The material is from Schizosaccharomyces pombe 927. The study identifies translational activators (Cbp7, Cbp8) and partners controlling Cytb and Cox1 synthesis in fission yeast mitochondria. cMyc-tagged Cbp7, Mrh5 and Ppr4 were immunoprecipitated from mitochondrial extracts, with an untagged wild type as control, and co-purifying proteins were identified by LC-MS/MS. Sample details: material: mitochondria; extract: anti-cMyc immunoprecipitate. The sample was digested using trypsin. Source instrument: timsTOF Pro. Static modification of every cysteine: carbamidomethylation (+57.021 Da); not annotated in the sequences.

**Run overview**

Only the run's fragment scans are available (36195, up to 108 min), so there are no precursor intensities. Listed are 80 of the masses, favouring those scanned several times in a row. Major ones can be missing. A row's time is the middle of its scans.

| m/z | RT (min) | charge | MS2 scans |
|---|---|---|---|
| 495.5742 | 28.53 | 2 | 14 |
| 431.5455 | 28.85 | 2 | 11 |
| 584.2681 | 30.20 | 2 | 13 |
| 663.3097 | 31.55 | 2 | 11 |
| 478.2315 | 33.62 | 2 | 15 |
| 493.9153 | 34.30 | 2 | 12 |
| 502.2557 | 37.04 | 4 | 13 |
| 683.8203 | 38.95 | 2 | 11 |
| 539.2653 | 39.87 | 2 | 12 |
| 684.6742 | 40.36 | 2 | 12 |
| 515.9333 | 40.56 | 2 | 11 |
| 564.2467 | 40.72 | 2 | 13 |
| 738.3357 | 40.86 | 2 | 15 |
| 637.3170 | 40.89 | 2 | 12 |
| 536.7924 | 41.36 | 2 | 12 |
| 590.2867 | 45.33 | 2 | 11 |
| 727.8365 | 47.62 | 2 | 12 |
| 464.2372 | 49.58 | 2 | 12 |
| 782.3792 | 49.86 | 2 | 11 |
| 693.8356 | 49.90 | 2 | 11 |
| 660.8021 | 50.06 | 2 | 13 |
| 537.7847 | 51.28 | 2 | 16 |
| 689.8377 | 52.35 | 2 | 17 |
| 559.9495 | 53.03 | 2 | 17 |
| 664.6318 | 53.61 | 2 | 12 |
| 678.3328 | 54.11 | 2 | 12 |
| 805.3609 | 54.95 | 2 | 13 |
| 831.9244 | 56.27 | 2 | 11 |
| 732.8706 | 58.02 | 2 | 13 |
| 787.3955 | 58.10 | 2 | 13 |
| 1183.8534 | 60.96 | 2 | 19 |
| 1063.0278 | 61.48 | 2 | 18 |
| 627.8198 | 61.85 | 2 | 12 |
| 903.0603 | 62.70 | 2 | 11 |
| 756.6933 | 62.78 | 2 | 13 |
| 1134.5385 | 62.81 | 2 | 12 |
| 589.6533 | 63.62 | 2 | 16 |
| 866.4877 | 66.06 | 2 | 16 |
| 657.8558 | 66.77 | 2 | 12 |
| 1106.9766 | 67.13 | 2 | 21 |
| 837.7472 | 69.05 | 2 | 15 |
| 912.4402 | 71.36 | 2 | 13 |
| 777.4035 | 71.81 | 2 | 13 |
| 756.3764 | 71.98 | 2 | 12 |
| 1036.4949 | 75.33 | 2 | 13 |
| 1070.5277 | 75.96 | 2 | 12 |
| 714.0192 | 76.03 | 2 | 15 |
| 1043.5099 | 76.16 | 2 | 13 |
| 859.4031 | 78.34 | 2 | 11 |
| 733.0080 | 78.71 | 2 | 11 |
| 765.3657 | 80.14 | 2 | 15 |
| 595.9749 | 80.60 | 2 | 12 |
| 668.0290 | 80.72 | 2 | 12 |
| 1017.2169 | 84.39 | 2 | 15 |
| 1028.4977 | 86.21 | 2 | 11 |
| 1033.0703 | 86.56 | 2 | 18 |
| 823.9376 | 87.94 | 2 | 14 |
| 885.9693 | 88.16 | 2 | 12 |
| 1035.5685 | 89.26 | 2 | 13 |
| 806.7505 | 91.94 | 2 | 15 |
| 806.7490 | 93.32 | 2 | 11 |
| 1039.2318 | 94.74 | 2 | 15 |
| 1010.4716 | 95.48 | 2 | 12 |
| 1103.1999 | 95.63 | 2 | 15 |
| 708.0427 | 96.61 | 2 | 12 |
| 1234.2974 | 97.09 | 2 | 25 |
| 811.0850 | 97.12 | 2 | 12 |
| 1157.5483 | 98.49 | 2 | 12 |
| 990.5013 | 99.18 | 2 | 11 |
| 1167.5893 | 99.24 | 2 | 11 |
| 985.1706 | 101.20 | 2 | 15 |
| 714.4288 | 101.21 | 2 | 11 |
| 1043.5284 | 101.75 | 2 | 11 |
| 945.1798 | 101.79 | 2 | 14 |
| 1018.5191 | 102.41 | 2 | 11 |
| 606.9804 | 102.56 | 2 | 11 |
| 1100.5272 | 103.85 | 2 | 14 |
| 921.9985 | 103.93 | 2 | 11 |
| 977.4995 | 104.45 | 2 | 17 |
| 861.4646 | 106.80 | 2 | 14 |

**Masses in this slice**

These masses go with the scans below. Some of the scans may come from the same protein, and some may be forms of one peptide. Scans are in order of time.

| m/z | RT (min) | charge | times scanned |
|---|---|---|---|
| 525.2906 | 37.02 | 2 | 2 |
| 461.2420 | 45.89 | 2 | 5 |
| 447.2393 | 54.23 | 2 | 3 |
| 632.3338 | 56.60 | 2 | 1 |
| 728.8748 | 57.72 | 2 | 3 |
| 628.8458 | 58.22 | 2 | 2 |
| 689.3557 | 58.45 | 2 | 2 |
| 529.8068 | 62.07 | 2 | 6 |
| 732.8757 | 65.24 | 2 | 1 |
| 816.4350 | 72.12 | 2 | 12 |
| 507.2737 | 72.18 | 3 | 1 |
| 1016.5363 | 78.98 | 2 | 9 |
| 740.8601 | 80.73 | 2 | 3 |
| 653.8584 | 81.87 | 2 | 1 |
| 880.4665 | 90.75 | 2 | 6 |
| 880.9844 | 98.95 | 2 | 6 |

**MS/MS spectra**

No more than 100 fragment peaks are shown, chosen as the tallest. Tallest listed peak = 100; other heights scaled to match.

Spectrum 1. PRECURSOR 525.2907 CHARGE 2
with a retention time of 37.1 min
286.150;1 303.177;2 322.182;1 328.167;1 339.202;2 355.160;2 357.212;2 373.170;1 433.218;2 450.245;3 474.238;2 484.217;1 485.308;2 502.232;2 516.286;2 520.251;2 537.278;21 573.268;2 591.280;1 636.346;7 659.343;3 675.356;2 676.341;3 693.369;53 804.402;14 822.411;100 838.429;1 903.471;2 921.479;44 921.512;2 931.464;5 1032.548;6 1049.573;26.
Candidates:
- KVEGVSFAGR (prob. 0.99)
Peak labels: 303.177 y3, 450.245 y4, 537.278 y5, 636.346 y6, 693.369 y7, 822.411 y8, 921.479 y9, 357.212 b3, 286.150 y3-17, 433.218 y4-17, 520.251 y5-17, 675.356 y7-18, 676.341 y7-17, 804.402 y8-18, 903.471 y9-18, 339.202 b3-18, 516.286 parent-18(2+), 1049.573 parent, 373.170 internal-EGVS

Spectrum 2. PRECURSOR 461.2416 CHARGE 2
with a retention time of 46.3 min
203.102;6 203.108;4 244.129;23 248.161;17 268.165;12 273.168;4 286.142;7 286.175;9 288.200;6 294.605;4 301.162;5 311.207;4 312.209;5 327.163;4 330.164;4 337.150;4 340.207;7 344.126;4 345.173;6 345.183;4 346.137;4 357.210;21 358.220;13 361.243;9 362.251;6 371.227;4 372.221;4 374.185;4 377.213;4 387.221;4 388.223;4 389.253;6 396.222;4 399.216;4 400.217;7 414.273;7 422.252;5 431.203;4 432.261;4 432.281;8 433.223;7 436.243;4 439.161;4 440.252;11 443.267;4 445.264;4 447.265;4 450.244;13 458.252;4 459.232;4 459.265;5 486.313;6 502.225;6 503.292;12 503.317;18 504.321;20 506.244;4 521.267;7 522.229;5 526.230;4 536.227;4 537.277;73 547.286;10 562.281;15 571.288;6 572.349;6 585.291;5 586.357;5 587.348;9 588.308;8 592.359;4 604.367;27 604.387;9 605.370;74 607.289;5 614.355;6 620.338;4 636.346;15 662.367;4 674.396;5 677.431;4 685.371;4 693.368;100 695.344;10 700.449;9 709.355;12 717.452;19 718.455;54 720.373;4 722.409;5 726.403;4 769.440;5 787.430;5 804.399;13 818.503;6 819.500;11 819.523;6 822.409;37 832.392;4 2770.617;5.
Relative to scan 1, this peptide measures about 128.10 Da lighter. Recurring here: scan 1's y4, y5, y6, y7 and y8.
Candidates:
- VEGVSFAGR (prob. 0.99)
Peak labels: 450.244 y4, 537.277 y5, 636.346 y6, 693.368 y7, 822.409 y8, 286.142 b3, 433.223 y4-17, 804.399 y8-18, 244.129 internal-GVS

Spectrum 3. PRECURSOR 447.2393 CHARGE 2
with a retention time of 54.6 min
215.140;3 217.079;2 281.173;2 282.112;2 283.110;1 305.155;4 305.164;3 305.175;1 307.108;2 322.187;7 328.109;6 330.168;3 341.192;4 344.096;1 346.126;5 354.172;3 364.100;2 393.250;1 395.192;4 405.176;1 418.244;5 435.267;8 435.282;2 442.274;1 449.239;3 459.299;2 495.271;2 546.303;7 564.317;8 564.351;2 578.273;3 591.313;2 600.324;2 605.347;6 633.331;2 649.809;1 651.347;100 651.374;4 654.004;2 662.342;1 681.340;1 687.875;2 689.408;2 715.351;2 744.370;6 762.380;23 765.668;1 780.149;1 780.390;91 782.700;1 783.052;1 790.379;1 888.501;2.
Candidates:
- IESELFR (prob. 0.99)
Peak labels: 322.187 y2, 435.267 y3, 564.317 y4, 651.347 y5, 780.390 y6, 330.168 b3, 305.164 y2-17, 418.244 y3-17, 546.303 y4-18, 633.331 y5-18, 762.380 y6-18, 215.140 a2, 346.126 internal-ESE

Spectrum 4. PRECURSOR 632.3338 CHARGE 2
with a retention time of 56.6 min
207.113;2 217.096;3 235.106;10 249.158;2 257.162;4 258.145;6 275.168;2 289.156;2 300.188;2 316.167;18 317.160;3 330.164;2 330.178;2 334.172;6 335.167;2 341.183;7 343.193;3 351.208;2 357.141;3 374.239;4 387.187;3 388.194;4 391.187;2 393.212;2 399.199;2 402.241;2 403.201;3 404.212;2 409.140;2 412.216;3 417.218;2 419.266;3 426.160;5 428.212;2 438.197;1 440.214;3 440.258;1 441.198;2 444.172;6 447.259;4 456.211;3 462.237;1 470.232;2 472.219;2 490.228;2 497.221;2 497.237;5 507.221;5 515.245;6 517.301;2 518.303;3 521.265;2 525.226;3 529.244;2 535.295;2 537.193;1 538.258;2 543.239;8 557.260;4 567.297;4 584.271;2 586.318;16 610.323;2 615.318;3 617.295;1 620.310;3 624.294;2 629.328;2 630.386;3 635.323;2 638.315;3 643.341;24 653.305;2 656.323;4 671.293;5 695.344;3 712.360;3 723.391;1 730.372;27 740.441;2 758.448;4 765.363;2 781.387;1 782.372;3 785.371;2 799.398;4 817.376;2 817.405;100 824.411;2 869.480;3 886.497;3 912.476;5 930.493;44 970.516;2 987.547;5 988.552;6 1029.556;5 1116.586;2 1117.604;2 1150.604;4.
Candidates:
- FSVISSGPDVQK (prob. 0.99)
Peak labels: 275.168 y2, 374.239 y3, 586.318 y5, 643.341 y6, 730.372 y7, 817.405 y8, 930.493 y9, 1029.556 y10, 1116.586 y11, 235.106 b2, 334.172 b3, 447.259 b4, 257.162 y2-18, 258.145 y2-17, 712.360 y7-18, 799.398 y8-18, 912.476 y9-18, 217.096 b2-18, 316.167 b3-18, 207.113 a2, 419.266 a4, 357.141 internal-SGPD, 440.214 internal-PDVQ

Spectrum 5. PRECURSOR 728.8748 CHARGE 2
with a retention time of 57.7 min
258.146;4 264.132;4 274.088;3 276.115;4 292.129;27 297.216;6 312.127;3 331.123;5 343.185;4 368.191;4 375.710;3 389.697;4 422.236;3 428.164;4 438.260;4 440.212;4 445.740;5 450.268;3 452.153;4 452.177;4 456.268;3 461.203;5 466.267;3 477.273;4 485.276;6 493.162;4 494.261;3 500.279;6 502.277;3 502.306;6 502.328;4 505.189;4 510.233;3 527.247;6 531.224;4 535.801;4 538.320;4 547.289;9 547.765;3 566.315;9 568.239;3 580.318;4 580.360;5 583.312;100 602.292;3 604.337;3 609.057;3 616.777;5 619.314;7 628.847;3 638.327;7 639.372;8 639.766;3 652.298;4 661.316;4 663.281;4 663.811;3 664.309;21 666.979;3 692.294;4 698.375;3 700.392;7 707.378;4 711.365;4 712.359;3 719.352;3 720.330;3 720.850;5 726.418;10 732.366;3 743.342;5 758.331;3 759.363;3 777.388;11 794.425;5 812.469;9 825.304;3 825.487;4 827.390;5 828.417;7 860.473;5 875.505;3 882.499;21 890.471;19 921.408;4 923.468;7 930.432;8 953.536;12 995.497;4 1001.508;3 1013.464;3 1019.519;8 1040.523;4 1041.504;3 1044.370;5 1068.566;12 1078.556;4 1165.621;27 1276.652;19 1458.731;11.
Candidates:
- YQPDAGVSHLLEK (prob. 0.99)
Peak labels: 502.328 y4, 639.372 y5, 726.418 y6, 825.487 y7, 882.499 y8, 953.536 y9, 477.273 y9(2+), 1068.566 y10, 1165.621 y11, 583.312 y11(2+), 292.129 b2, 258.146 y2-18, 1276.652 y12-17, 638.327 y12-18(2+), 264.132 a2, 440.212 internal-PDAGV, 527.247 internal-PDAGVS

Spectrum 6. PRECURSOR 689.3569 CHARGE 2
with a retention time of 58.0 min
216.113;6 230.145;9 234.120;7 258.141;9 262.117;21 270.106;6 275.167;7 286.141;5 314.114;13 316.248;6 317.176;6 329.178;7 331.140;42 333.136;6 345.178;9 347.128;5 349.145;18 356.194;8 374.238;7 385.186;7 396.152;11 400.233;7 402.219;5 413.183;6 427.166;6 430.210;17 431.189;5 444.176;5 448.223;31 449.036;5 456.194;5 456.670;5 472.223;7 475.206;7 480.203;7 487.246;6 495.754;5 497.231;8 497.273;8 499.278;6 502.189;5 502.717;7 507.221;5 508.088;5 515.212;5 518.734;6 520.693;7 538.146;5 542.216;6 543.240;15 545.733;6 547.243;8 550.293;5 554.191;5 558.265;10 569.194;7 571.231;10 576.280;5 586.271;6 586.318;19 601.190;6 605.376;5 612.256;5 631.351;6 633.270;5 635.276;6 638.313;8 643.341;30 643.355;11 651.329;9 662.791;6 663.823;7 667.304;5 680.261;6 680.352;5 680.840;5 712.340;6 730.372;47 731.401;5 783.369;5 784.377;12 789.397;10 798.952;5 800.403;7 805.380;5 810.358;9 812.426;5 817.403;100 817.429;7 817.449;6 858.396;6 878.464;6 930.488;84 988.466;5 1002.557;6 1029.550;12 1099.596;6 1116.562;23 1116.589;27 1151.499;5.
Compared with scan 4, this peptide measures about 114.05 Da heavier. Recurring here: that scan's y3, y5, y6, y7, y8, y9, y10 and y11. Moved by the same mass: scan 4's b2 to 349.145 (b3 here), b3 to 448.223 (b4 here).
Candidates:
- NFSVISSGPDVQK (prob. 0.99)
Peak labels: 275.167 y2, 374.238 y3, 586.318 y5, 643.341 y6, 730.372 y7, 817.403 y8, 930.488 y9, 1029.550 y10, 1116.589 y11, 262.117 b2, 349.145 b3, 448.223 b4, 258.141 y2-17, 550.293 y11-17(2+), 331.140 b3-18, 430.210 b4-18, 431.189 b4-17, 234.120 a2, 680.352 parent-18(2+), 680.840 parent-17(2+), 270.106 internal-GPD, 345.178 internal-ISSG

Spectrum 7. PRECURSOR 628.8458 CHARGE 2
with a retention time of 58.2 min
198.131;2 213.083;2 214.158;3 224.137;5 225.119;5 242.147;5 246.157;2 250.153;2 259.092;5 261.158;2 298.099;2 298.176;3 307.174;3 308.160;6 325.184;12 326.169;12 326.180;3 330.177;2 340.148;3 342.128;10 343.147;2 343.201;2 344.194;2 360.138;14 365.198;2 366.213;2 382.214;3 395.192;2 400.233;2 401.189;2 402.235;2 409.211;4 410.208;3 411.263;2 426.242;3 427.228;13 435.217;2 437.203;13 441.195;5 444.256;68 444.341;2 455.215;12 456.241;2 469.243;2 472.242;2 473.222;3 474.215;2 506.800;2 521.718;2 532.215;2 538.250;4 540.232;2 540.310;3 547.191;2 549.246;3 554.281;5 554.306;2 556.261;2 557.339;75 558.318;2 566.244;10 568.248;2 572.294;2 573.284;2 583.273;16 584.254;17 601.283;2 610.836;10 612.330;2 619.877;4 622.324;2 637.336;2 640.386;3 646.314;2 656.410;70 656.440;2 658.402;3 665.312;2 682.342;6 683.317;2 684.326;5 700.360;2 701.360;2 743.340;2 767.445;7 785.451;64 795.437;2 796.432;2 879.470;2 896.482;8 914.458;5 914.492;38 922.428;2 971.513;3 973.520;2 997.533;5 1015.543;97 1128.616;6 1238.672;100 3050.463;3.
Candidates:
- QLTEEVLPTAR (prob. 0.99)
Peak labels: 246.157 y2, 444.256 y4, 557.339 y5, 656.410 y6, 785.451 y7, 914.492 y8, 1015.543 y9, 1128.616 y10, 242.147 b2, 343.201 b3, 472.242 b4, 601.283 b5, 700.360 b6, 330.177 y3-17, 426.242 y4-18, 427.228 y4-17, 540.310 y5-17, 767.445 y7-18, 896.482 y8-18, 997.533 y9-18, 224.137 b2-18, 225.119 b2-17, 325.184 b3-18, 326.169 b3-17, 455.215 b4-17, 583.273 b5-18, 584.254 b5-17, 682.342 b6-18, 683.317 b6-17, 795.437 b7-18, 214.158 a2, 573.284 a5, 259.092 internal-EE, 342.128 internal-TEE-18, 360.138 internal-TEE, 411.263 internal-VLPT, 473.222 internal-LTEE

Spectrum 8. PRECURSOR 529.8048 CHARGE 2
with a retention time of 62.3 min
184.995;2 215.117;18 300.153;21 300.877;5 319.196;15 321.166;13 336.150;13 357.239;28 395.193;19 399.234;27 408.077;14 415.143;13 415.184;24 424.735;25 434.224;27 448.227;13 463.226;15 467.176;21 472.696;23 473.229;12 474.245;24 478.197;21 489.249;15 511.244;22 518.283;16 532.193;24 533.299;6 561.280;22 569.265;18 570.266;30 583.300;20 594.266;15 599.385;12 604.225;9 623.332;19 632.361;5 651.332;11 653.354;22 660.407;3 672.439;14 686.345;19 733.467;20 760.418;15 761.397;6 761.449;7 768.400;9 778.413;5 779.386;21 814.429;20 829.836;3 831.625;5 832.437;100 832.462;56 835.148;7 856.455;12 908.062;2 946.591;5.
Candidates:
- LLAEVVDATK (prob. 0.99)
Peak labels: 319.196 y3, 434.224 y4, 533.299 y5, 632.361 y6, 761.397 y7, 832.437 y8, 814.429 y8-18

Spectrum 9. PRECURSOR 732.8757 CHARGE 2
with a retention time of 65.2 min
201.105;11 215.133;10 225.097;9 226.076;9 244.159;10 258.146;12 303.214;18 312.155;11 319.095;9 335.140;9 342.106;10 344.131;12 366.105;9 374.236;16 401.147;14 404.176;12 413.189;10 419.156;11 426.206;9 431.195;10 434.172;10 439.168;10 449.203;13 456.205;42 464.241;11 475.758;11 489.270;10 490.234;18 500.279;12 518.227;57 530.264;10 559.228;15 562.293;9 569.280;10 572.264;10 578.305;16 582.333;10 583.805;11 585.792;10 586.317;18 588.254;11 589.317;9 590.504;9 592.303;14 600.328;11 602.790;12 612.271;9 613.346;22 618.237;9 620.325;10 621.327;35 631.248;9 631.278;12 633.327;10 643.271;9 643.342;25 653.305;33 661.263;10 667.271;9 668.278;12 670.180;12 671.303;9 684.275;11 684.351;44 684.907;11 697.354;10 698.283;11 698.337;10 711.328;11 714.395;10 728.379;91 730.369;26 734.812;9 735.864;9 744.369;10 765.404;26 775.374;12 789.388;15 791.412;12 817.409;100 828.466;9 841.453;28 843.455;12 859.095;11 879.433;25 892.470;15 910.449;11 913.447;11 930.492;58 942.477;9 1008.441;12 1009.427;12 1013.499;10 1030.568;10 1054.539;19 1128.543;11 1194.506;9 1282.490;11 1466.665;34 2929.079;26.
Against scan 6, the neutral mass is about 87.04 Da heavier. Recurring here: that scan's y3, y5, y6, y7, y8 and y9.
Candidates:
- SNFSVISSGPDVQK (prob. 0.99)
Peak labels: 374.236 y3, 489.270 y4, 586.317 y5, 643.342 y6, 730.369 y7, 817.409 y8, 930.492 y9, 879.433 b9, 258.146 y2-17, 913.447 y9-17, 419.156 b4-17, 518.227 b5-17, 312.155 internal-PDV

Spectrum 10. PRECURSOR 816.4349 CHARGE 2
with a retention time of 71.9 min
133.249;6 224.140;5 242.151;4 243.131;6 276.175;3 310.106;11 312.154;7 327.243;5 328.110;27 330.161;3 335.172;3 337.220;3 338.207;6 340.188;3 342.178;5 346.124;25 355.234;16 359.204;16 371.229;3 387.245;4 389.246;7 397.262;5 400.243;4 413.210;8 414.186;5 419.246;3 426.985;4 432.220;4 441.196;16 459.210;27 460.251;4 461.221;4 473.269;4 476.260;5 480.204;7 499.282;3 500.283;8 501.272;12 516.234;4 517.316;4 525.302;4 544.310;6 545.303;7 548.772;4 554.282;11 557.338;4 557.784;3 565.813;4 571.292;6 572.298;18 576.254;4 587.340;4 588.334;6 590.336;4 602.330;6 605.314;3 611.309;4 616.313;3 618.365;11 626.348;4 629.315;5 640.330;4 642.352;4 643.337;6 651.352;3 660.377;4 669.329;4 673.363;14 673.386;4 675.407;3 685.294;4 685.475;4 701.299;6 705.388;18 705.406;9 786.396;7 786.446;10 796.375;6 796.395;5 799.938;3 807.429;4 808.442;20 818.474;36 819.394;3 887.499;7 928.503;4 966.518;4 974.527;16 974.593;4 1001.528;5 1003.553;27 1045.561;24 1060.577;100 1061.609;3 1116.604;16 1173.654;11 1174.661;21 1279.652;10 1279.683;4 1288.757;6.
Candidates:
- ESELLGGQLSTQITR (prob. 0.99)
Peak labels: 389.246 y3, 517.316 y4, 618.365 y5, 705.388 y6, 818.474 y7, 1003.553 y9, 1060.577 y10, 1173.654 y11, 587.340 y11(2+), 346.124 b3, 459.210 b4, 572.298 b5, 629.315 b6, 500.283 y4-17, 928.503 y8-18, 328.110 b3-18, 441.196 b4-18, 554.282 b5-18, 611.309 b6-18, 796.375 b8-18, 807.429 parent-18(2+), 242.151 internal-QL

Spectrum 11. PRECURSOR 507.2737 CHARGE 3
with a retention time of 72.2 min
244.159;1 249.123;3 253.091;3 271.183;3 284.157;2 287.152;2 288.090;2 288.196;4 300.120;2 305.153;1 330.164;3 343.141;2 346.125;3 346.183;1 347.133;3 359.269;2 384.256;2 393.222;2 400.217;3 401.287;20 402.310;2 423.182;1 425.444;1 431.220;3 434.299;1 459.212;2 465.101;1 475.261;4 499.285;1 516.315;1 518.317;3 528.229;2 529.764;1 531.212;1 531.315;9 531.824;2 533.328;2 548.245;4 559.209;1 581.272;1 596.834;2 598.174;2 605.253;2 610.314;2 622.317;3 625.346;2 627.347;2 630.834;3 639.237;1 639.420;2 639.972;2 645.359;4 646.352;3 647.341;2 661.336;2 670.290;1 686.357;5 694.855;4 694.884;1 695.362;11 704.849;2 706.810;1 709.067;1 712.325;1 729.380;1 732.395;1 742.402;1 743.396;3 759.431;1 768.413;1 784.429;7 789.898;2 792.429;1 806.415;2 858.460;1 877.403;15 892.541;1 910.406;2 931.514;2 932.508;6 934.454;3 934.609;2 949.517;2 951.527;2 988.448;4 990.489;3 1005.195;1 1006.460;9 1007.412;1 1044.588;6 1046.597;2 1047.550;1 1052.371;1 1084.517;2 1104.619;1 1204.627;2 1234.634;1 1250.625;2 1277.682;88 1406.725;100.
Compared with scan 3, the neutral mass is about 626.34 Da heavier. The peaks in common include that scan's b3. Moved by the same mass: scan 3's y5 to 1277.682 (y10 here), y6 to 1406.725 (y11 here).
Candidates:
- IESELFREDILR (prob. 0.99)
Peak labels: 401.287 y3, 516.315 y4, 645.359 y5, 531.315 y8(2+), 1277.682 y10, 1406.725 y11, 330.164 b3, 459.212 b4, 384.256 y3-17, 499.285 y4-17, 627.347 y5-18, 784.429 y6-17, 931.514 y7-17, 1044.588 y8-17, 630.834 y10-17(2+), 694.855 y11-18(2+), 695.362 y11-17(2+), 346.125 internal-ESE, 548.245 internal-FRED

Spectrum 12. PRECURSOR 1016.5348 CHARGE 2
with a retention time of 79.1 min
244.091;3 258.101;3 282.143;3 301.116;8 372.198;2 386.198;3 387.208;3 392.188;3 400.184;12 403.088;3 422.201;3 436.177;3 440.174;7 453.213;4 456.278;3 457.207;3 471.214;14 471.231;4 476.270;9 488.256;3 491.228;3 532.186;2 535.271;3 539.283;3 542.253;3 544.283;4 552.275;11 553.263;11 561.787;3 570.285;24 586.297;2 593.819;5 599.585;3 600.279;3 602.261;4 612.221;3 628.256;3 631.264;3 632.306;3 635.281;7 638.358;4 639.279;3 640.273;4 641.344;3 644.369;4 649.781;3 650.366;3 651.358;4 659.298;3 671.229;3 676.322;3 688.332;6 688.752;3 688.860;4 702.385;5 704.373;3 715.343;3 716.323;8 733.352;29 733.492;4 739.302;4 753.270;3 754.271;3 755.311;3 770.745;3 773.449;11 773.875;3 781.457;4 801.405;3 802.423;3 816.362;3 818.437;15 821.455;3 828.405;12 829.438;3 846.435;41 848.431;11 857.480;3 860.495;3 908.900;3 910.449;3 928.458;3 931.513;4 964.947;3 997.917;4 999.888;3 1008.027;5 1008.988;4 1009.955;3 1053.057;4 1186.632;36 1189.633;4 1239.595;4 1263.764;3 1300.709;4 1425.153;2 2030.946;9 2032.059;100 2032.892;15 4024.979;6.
Candidates:
- GIGNEVYLPASASPSISEIK (prob. 0.90)
Peak labels: 476.270 y4, 773.449 y7, 931.513 y9, 1186.632 y12, 593.819 y12(2+), 650.366 y13(2+), 471.214 b5, 570.285 b6, 733.352 b7, 846.435 b8, 641.344 y13-18(2+), 453.213 b5-18, 552.275 b6-18, 553.263 b6-17, 715.343 b7-18, 716.323 b7-17, 818.437 a8, 1008.027 parent-17(2+), 2032.059 parent, 301.116 internal-GNE, 400.184 internal-GNEV

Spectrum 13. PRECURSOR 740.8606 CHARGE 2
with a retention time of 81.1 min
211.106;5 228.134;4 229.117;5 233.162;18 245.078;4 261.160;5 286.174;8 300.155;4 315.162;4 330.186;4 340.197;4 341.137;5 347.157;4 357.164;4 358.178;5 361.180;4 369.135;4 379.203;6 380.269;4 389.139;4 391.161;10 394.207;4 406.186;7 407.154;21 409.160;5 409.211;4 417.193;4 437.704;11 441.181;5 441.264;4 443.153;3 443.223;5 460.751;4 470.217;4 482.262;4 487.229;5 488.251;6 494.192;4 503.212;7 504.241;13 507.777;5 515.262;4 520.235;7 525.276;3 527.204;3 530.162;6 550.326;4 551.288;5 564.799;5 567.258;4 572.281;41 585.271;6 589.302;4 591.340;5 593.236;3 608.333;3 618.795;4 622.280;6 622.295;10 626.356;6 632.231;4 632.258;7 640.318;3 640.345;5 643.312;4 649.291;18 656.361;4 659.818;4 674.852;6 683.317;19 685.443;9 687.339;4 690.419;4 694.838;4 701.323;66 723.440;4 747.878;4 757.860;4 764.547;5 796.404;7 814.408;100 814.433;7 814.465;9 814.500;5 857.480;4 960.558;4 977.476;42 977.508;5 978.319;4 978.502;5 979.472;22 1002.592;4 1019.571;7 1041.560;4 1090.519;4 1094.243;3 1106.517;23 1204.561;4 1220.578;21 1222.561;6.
Candidates:
- FLNEYLEYYAR (prob. 0.99)
Peak labels: 572.281 y4, 701.323 y5, 814.408 y6, 977.476 y7, 1106.517 y8, 1220.578 y9, 261.160 b2, 504.241 b4, 683.317 y5-18, 796.404 y6-18, 358.178 b3-17, 649.291 b5-18, 233.162 a2, 228.134 internal-LN, 407.154 internal-NEY

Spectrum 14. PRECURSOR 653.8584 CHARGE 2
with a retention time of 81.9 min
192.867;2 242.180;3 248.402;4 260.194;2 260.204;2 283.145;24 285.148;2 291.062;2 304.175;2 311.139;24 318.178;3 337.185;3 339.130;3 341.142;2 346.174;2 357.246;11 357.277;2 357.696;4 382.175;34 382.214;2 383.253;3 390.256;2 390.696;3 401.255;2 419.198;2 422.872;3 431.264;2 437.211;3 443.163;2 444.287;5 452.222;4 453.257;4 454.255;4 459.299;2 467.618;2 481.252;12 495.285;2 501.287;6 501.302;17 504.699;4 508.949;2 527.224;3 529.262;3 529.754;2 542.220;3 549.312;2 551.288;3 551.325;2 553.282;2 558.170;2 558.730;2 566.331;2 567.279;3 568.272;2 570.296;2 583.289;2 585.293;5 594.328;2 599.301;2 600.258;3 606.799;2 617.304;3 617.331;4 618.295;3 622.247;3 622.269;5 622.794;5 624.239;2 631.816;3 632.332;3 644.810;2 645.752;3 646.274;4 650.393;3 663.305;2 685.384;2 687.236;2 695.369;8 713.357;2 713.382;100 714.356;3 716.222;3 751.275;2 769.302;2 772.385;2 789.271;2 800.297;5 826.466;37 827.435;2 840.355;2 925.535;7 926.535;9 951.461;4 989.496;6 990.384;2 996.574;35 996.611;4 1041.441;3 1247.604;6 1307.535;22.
Candidates:
- YFAVIPDGSPLK (prob. 0.99)
Peak labels: 260.194 y2, 357.246 y3, 501.302 y5, 713.382 y7, 826.466 y8, 925.535 y9, 996.574 y10, 311.139 b2, 382.175 b3, 594.328 b5, 599.301 y6-17, 695.369 y7-18, 283.145 a2, 566.331 a5, 318.178 internal-FAV, 431.264 internal-FAVI, 567.279 internal-PDGSPL

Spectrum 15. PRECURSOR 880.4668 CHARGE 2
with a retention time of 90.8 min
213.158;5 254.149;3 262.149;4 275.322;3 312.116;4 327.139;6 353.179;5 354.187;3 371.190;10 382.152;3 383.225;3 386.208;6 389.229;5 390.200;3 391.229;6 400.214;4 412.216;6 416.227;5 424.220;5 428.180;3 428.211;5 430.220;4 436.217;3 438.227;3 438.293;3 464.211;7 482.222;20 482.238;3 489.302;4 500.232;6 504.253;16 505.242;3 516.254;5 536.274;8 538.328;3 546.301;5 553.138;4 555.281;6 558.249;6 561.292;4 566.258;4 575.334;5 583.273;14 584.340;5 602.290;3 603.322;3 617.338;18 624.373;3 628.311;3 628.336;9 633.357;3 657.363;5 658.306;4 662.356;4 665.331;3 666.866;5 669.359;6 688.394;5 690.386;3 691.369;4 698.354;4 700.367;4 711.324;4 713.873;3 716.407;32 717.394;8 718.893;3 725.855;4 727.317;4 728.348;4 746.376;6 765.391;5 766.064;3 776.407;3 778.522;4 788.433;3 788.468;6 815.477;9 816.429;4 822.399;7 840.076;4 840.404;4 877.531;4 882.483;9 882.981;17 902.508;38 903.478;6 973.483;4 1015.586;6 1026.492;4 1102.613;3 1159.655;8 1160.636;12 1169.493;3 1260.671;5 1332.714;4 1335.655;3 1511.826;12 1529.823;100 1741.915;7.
Candidates:
- ETPTATGSLSVVINAGSR (prob. 0.99)
Peak labels: 262.149 y2, 504.253 y5, 617.338 y6, 716.407 y7, 815.477 y8, 902.508 y9, 1015.586 y10, 1102.613 y11, 1159.655 y12, 1260.671 y13, 1529.823 y16, 500.232 b5, 658.306 b7, 657.363 y14-18(2+), 1511.826 y16-18, 482.222 b5-18, 583.273 b6-18, 727.317 b8-18, 840.404 b9-18, 1026.492 b11-18, 213.158 internal-VI, 371.190 internal-TPTA

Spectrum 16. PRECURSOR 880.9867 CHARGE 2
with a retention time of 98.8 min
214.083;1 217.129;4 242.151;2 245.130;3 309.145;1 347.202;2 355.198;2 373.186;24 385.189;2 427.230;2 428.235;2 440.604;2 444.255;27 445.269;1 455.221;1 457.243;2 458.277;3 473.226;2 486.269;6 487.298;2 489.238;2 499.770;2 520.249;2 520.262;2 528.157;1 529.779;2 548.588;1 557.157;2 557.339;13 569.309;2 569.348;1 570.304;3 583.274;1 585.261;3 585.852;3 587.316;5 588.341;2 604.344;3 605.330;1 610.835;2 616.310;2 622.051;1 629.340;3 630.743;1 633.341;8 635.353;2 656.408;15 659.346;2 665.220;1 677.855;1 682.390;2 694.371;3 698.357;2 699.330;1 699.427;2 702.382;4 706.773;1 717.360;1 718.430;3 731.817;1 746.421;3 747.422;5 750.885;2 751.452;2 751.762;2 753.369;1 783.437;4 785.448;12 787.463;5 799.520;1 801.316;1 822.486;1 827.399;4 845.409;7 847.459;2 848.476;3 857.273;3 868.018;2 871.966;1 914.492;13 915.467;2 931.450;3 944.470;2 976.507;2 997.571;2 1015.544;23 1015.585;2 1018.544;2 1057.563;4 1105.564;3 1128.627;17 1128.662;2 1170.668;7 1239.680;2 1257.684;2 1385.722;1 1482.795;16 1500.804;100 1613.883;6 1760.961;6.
Compared with scan 7, this peptide measures about 504.28 Da heavier. Recurring here: that scan's y4, y5, y6, y7, y8, y9 and y10. Moved by the same mass: scan 7's b2 to 746.421 (b6 here), b4 to 976.507 (b8 here), b5 to 1105.564 (b9 here).
Candidates:
- FLPFQLTEEVLPTAR (prob. 0.98)
Peak labels: 347.202 y3, 444.255 y4, 557.339 y5, 656.408 y6, 785.448 y7, 914.492 y8, 1015.544 y9, 1128.627 y10, 702.382 y12(2+), 1500.804 y13, 1613.883 y14, 633.341 b5, 746.421 b6, 847.459 b7, 976.507 b8, 1105.564 b9, 427.230 y4-17, 1385.722 y12-18, 1482.795 y13-18, 616.310 b5-17, 718.430 a6, 871.966 parent-18(2+), 1760.961 parent, 242.151 internal-QL, 245.130 internal-PF, 373.186 internal-PFQ, 473.226 internal-LTEE, 486.269 internal-LPFQ, 587.316 internal-PFQLT

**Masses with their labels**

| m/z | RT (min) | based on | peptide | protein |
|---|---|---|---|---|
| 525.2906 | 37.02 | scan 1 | KVEGVSFAGR | qcr2 |
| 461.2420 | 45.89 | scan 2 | VEGVSFAGR | qcr2 |
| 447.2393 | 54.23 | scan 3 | IESELFR | qcr2 |
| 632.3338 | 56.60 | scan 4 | FSVISSGPDVQK | qcr2 |
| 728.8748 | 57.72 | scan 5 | YQPDAGVSHLLEK | qcr2 |
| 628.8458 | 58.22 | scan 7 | QLTEEVLPTAR | qcr2 |
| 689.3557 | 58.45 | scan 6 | NFSVISSGPDVQK | qcr2 |
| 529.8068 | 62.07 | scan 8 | LLAEVVDATK | qcr2 |
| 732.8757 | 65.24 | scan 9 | SNFSVISSGPDVQK | qcr2 |
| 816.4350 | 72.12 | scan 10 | ESELLGGQLSTQITR | qcr2 |
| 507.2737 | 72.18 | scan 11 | IESELFREDILR | qcr2 |
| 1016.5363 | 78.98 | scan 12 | GIGNEVYLPASASPSISEIK | qcr2 |
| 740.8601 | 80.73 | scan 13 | FLNEYLEYYAR | qcr2 |
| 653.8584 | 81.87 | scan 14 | YFAVIPDGSPLK | qcr2 |
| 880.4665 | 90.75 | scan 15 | ETPTATGSLSVVINAGSR | qcr2 |
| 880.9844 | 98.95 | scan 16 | FLPFQLTEEVLPTAR | qcr2 |

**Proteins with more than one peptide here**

- Scans 1, 2, 3, 4, 5, 6, 7, 8, 9, 10, 11, 12, 13, 14, 15 and 16: 16 peptides of Cytochrome b-c1 complex subunit 2, mitochondrial (qcr2, P78761). These scans cover residues 27-67, 84-98, 107-154, 168-187, 197-210 and 218-229 of its 426 residues.